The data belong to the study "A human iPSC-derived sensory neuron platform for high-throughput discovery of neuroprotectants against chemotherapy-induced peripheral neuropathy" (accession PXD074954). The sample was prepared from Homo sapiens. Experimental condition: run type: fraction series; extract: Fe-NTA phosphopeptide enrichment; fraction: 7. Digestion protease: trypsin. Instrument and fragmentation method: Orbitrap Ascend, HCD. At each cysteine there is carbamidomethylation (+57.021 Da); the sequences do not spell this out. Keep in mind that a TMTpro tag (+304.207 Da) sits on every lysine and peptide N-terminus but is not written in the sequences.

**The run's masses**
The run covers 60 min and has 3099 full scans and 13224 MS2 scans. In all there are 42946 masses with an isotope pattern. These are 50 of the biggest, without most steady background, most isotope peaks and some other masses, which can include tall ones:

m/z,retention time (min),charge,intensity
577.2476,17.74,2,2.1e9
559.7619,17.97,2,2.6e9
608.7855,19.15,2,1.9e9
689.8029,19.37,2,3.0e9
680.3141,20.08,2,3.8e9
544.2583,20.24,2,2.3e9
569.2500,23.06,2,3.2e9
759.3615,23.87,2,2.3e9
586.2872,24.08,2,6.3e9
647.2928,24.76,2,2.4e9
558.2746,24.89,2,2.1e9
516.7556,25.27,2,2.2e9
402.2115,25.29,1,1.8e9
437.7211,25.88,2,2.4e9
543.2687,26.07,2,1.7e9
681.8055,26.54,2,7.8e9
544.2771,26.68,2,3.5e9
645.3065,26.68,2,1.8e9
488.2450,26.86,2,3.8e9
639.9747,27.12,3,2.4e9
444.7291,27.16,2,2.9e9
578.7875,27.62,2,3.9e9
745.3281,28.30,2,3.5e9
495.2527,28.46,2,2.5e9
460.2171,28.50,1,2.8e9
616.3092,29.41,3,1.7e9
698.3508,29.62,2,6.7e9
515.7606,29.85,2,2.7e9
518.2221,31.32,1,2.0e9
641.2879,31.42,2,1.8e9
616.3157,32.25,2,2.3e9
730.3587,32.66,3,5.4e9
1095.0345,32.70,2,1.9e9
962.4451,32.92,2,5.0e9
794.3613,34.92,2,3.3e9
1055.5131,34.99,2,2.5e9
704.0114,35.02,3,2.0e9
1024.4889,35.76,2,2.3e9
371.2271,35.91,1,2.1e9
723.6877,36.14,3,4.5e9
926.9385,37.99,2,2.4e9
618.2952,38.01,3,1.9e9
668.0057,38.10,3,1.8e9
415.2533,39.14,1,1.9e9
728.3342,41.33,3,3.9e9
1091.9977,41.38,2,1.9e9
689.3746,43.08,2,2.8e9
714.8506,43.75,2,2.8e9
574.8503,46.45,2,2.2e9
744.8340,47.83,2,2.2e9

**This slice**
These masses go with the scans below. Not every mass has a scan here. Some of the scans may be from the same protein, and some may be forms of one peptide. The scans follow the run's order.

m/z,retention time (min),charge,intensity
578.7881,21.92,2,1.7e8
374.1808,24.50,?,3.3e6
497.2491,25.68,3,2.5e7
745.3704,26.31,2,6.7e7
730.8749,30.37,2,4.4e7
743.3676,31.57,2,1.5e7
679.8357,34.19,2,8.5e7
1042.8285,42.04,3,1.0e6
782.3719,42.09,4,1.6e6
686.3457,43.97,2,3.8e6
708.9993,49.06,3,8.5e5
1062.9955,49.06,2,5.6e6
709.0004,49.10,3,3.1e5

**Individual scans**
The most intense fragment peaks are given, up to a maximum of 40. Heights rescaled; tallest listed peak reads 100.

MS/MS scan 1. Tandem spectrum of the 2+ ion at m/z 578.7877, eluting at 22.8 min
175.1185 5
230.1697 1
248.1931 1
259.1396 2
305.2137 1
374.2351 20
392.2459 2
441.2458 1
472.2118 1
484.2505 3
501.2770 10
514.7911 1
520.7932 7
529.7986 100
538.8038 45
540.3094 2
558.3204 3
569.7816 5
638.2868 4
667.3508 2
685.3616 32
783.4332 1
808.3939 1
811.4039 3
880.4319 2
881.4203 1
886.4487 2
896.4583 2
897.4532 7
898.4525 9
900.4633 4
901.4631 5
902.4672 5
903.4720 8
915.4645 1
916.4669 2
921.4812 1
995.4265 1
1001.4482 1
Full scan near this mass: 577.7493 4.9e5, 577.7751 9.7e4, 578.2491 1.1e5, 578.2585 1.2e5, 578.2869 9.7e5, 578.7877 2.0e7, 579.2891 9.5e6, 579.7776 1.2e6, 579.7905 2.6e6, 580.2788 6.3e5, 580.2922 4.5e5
Assigned peaks: 175.1185 is y1 | 501.2770 is y5 | 685.3616 is y7 | 472.2118 is b1 | 259.1396 is y2-NH3 | 484.2505 is y5-NH3 | 667.3508 is y7-H2O | 558.3204 is b3-H3PO4 | 638.2868 is b3-H2O | 783.4332 is b6-H3PO4 | 529.7986 is precursor-H3PO4 2+ | 569.7816 is precursor-H2O 2+ | 305.2137 is intact tag
First choice: S[Phospho]PSPGATR
Reliability: 0.99

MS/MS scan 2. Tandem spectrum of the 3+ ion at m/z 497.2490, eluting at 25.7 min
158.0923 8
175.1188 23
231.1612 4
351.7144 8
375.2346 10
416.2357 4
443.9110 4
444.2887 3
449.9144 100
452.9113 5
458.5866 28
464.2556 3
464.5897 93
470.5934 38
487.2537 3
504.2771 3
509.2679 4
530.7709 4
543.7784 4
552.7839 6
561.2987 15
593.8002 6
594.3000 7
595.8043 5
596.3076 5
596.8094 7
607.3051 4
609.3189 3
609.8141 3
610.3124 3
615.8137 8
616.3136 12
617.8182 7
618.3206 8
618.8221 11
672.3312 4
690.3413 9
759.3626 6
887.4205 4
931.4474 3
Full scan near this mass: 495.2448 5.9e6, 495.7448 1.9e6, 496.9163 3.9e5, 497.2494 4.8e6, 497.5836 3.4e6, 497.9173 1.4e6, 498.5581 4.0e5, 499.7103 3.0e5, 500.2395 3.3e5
Assigned peaks: 175.1188 is y1 | 375.2346 is y3 | 504.2771 is y4 | 561.2987 is y5 | 690.3413 is y6 | 231.1612 is b1 2+ | 158.0923 is y1-NH3 | 487.2537 is y4-NH3 | 672.3312 is y6-H2O | 759.3626 is y7-H3PO4 | 931.4474 is y9-H3PO4 | 351.7144 is b4-H3PO4 2+ | 416.2357 is b5-H3PO4 2+ | 509.2679 is b7-H3PO4 2+ | 552.7839 is b8-H3PO4 2+ | 464.5897 is precursor-H3PO4 3+
First choice: RATS[Phospho]EGESLR
Reliability: 0.95
Also possible: RAT[Phospho]SEGESLR [0.05]
The peaks do not settle the modification site.

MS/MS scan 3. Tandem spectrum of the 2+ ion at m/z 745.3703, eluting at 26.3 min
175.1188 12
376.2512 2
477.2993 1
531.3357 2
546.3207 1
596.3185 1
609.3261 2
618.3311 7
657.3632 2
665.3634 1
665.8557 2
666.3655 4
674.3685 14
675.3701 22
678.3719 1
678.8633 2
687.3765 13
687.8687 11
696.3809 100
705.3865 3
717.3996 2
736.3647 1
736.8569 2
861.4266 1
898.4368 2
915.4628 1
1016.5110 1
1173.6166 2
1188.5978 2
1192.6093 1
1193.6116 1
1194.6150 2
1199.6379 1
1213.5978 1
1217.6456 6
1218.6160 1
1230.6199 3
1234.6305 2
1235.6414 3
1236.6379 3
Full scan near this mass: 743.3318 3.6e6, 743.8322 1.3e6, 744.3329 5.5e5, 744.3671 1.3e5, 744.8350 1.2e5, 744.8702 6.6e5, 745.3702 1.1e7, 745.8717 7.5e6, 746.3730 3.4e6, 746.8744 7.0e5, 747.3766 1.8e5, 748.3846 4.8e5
Assigned peaks: 175.1188 is y1 | 531.3357 is y4 | 717.3996 is y6 | 376.2512 is b1 | 477.2993 is b2 | 915.4628 is y8-H3PO4 | 1016.5110 is y9-H3PO4 | 546.3207 is b3-H3PO4 | 861.4266 is b6-H3PO4 | 1217.6456 is b9-H3PO4 | 609.3261 is b9-H3PO4 2+ | 696.3809 is precursor-H3PO4 2+ | 736.3647 is precursor-H2O 2+ | 736.8569 is precursor-NH3 2+
First choice: ATS[Phospho]EGESLRR
Reliability: 0.98

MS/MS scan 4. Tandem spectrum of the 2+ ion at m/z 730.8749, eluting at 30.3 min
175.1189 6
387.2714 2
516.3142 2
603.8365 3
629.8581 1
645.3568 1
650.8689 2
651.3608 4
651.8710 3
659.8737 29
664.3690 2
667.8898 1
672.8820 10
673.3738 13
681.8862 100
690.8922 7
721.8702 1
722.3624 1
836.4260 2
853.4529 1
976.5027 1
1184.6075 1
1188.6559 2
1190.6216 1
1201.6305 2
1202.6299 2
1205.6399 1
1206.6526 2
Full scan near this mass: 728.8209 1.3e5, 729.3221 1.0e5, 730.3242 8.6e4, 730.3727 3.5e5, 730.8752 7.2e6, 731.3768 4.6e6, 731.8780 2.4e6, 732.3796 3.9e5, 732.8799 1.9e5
Assigned peaks: 175.1189 is y1 | 387.2714 is y3 | 516.3142 is y4 | 645.3568 is y5 | 976.5027 is b6-H3PO4 | 1188.6559 is b8-H3PO4 | 681.8862 is precursor-H3PO4 2+ | 721.8702 is precursor-H2O 2+ | 722.3624 is precursor-NH3 2+
First choice: S[Phospho]TSREELVR
Reliability: 0.60
Also possible: STS[Phospho]REELVR [0.20]; ST[Phospho]SREELVR [0.15]
The peaks do not settle the modification site.

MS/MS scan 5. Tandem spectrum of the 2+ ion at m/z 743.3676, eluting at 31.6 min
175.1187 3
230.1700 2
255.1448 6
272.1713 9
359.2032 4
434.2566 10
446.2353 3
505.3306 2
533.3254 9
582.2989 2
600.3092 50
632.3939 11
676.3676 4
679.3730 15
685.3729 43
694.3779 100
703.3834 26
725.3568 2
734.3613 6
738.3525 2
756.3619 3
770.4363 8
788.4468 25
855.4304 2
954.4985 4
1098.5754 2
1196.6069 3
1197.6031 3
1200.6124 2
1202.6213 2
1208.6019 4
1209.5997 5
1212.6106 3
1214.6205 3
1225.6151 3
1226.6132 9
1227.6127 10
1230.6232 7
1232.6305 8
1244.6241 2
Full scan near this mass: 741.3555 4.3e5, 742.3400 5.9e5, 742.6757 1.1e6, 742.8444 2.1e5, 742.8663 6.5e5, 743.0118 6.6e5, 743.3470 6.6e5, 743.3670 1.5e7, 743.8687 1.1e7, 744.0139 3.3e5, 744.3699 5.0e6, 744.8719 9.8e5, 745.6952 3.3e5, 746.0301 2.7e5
Assigned peaks: 175.1187 is y1 | 272.1713 is y2 | 359.2032 is y3 | 446.2353 is y4 | 600.3092 is y6 | 434.2566 is b1 | 533.3254 is b2 | 632.3939 is b3 | 255.1448 is y2-NH3 | 582.2989 is y6-H2O | 756.3619 is y8-H3PO4 | 855.4304 is y9-H3PO4 | 954.4985 is y10-H3PO4 | 788.4468 is b5-H3PO4 | 505.3306 is a2 | 694.3779 is precursor-H3PO4 2+ | 734.3613 is precursor-H2O 2+
First choice: EVVSS[Phospho]PGSSPR
Reliability: 0.90
Also possible: EVVS[Phospho]SPGSSPR [0.10]
The peaks do not settle the modification site.

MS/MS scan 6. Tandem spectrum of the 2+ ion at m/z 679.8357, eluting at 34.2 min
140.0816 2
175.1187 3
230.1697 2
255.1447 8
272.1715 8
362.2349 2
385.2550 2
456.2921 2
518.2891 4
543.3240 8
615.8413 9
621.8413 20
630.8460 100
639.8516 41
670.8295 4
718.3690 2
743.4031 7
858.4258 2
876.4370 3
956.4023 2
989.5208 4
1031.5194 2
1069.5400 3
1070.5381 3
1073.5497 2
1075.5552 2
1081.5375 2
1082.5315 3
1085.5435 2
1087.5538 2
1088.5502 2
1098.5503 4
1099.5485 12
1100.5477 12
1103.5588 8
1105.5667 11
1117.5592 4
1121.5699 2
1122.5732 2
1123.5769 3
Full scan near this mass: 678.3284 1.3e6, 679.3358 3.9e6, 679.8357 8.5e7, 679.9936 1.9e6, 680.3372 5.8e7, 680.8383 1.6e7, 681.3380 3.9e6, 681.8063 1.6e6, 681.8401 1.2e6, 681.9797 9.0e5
Assigned peaks: 175.1187 is y1 | 272.1715 is y2 | 385.2550 is y3 | 456.2921 is y4 | 543.3240 is y5 | 743.4031 is y7 | 362.2349 is b1 | 255.1447 is y2-NH3 | 518.2891 is b3-H3PO4 | 718.3690 is b5-H3PO4 | 876.4370 is b7-H3PO4 | 956.4023 is b7-H2O | 989.5208 is b8-H3PO4 | 630.8460 is precursor-H3PO4 2+ | 670.8295 is precursor-H2O 2+
First choice: GSS[Phospho]AESALPR
Reliability: 0.65
Also possible: GS[Phospho]SAESALPR [0.35]
The peaks do not settle the modification site.

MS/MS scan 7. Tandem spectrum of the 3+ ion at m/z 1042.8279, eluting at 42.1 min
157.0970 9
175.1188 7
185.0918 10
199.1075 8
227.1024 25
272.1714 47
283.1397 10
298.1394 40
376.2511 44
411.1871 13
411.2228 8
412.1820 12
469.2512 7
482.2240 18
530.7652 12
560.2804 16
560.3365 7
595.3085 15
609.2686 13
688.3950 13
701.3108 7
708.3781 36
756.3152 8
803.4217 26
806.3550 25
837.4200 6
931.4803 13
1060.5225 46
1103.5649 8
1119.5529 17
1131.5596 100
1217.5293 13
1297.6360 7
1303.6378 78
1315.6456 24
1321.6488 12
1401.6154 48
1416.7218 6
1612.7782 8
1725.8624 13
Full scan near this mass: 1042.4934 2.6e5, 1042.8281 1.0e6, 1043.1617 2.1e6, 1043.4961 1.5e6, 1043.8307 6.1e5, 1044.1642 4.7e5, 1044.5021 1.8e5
Assigned peaks: 175.1188 is y1 | 272.1714 is y2 | 806.3550 is y8 | 1217.5293 is y12 | 609.2686 is y12 2+ | 1401.6154 is y14 | 701.3108 is y14 2+ | 376.2511 is b1 | 560.3365 is b3 | 688.3950 is b4 | 803.4217 is b5 | 931.4803 is b6 | 1060.5225 is b7 | 1131.5596 is b8 | 1315.6456 is b10 | 1612.7782 is b13 | 1725.8624 is b14 | 469.2512 is y5-H3PO4 | 708.3781 is y8-H3PO4 | 837.4200 is y9-H3PO4 | 1119.5529 is y12-H3PO4 | 560.2804 is y12-H3PO4 2+ | 1303.6378 is y14-H3PO4 | 1416.7218 is y15-H3PO4 | 1297.6360 is b10-H2O | 1103.5649 is a8 | 157.0970 is int PS-CO | 185.0918 is int PS | 199.1075 is int PE-CO | 227.1024 is int PE | 283.1397 is int PGQ | 298.1394 is int EAP | 411.1871 is int PSPE | 411.2228 is int PEAL | 412.1820 is int PGQE | 482.2240 is int PSPEA | 595.3085 is int PSPEAL
First choice: APSQDQEAPSPEALPSPGQEPAAGAS[Phospho]PR
Reliability: 0.99

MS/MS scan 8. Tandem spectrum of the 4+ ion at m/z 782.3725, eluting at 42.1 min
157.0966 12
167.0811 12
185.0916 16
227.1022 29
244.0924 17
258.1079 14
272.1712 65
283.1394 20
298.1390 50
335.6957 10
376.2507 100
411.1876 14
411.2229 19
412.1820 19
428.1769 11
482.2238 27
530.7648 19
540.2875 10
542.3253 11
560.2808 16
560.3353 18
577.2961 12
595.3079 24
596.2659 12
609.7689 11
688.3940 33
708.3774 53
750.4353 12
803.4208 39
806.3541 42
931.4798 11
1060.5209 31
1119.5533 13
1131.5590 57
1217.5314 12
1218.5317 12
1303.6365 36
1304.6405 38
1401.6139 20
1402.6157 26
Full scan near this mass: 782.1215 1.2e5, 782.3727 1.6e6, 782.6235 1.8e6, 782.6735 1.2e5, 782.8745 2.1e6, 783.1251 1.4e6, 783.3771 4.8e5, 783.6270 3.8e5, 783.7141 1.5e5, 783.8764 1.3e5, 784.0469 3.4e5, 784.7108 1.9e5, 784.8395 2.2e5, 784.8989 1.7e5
Same neutral mass as scan 7, at another charge and at about the same time. Shared peaks include that scan's b5, b6, b7, b8, y2, y8, y12 and y14.
Assigned peaks: 272.1712 is y2 | 806.3541 is y8 | 1217.5314 is y12 | 1401.6139 is y14 | 376.2507 is b1 | 560.3353 is b3 | 688.3940 is b4 | 803.4208 is b5 | 931.4798 is b6 | 1060.5209 is b7 | 1131.5590 is b8 | 540.2875 is y6-H3PO4 | 708.3774 is y8-H3PO4 | 1119.5533 is y12-H3PO4 | 560.2808 is y12-H3PO4 2+ | 1303.6365 is y14-H3PO4 | 542.3253 is b3-H2O | 157.0966 is int PS-CO | 167.0811 is int PS-H2O | 185.0916 is int PS | 227.1022 is int PE | 244.0924 is int QD | 258.1079 is int QE | 283.1394 is int PGQ | 298.1390 is int EAP | 411.1876 is int PSPE | 411.2229 is int PEAL | 412.1820 is int PGQE | 428.1769 is int PSQD | 482.2238 is int PSPEA | 595.3079 is int PSPEAL | 596.2659 is int PSPGQE | 1218.5317 is y12 13C | 1304.6405 is y14-H3PO4 13C | 1402.6157 is y14 13C
First choice: APSQDQEAPSPEALPSPGQEPAAGAS[Phospho]PR
Reliability: 0.90

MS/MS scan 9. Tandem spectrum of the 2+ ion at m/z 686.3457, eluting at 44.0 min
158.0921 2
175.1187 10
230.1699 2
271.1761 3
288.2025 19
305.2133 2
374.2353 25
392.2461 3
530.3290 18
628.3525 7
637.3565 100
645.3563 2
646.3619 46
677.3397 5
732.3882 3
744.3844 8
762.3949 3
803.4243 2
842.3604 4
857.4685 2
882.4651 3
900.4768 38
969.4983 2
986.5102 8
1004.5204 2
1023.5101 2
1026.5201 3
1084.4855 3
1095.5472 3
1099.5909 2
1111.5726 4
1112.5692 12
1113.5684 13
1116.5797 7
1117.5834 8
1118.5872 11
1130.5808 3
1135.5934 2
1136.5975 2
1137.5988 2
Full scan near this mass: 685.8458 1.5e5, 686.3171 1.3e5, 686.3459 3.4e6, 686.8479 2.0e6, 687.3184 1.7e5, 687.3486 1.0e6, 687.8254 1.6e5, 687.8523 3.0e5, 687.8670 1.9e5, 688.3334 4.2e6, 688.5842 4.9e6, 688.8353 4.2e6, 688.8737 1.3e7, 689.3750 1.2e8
Assigned peaks: 175.1187 is y1 | 288.2025 is y2 | 530.3290 is y4 | 645.3563 is y5 | 732.3882 is y6 | 803.4243 is y7 | 900.4768 is y8 | 842.3604 is b5 | 1084.4855 is b7 | 158.0921 is y1-NH3 | 271.1761 is y2-NH3 | 882.4651 is y8-H2O | 744.3844 is b5-H3PO4 | 857.4685 is b6-H3PO4 | 986.5102 is b7-H3PO4 | 1099.5909 is b8-H3PO4 | 637.3565 is precursor-H3PO4 2+ | 677.3397 is precursor-H2O 2+ | 305.2133 is intact tag
First choice: S[Phospho]PASDLELR
Reliability: 0.99

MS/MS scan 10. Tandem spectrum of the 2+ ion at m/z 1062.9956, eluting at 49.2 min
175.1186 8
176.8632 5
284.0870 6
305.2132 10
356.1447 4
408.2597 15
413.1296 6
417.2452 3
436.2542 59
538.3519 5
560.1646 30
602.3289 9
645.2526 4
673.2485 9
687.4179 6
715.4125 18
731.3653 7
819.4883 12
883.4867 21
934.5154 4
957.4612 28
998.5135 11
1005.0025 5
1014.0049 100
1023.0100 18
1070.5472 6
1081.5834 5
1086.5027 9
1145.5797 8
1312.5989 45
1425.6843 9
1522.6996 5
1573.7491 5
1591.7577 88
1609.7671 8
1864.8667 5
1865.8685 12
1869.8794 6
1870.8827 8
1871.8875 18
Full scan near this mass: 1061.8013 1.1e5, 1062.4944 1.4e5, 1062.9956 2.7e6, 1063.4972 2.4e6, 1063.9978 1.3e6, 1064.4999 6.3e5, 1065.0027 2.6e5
Assigned peaks: 175.1186 is y1 | 417.2452 is y3 | 731.3653 is y6 | 957.4612 is y8 | 1086.5027 is y9 | 1312.5989 is y11 | 1425.6843 is y12 | 436.2542 is b1 | 1591.7577 is y14-H3PO4 | 602.3289 is b3-H3PO4 | 715.4125 is b4-H3PO4 | 1070.5472 is b7-H3PO4 | 408.2597 is a1 | 1014.0049 is precursor-H3PO4 2+ | 356.1447 is int PEE | 305.2132 is intact tag
First choice: MPS[Phospho]IPEEPEQGELER
Reliability: 0.99

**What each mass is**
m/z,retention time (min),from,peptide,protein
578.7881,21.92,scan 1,S[Phospho]PSPGATR,SPEG
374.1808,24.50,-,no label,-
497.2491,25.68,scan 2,RATS[Phospho]EGESLR (site uncertain),SPEG
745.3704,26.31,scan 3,ATS[Phospho]EGESLRR,SPEG
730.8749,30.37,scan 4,S[Phospho]TSREELVR (site uncertain),SPEG
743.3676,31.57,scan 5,EVVSS[Phospho]PGSSPR (site uncertain),SPEG
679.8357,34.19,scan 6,GSS[Phospho]AESALPR (site uncertain),SPEG
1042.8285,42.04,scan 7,APSQDQEAPSPEALPSPGQEPAAGAS[Phospho]PR,SPEG
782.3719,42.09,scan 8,APSQDQEAPSPEALPSPGQEPAAGAS[Phospho]PR,SPEG
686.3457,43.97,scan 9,S[Phospho]PASDLELR,SPEG
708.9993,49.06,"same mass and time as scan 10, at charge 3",MPS[Phospho]IPEEPEQGELER,SPEG
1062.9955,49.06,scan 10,MPS[Phospho]IPEEPEQGELER,SPEG
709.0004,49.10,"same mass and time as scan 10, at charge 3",MPS[Phospho]IPEEPEQGELER,SPEG

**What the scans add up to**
- Scans 1, 2, 3, 4, 5, 6, 7, 8, 9 and 10: 9 peptides of Striated muscle preferentially expressed protein kinase (SPEG, Q15772). These scans cover residues 485-493, 504-512, 1170-1184, 1979-2006, 2013-2022, 2045-2052, 2493-2503 and 2937-2947 of its 3267 residues.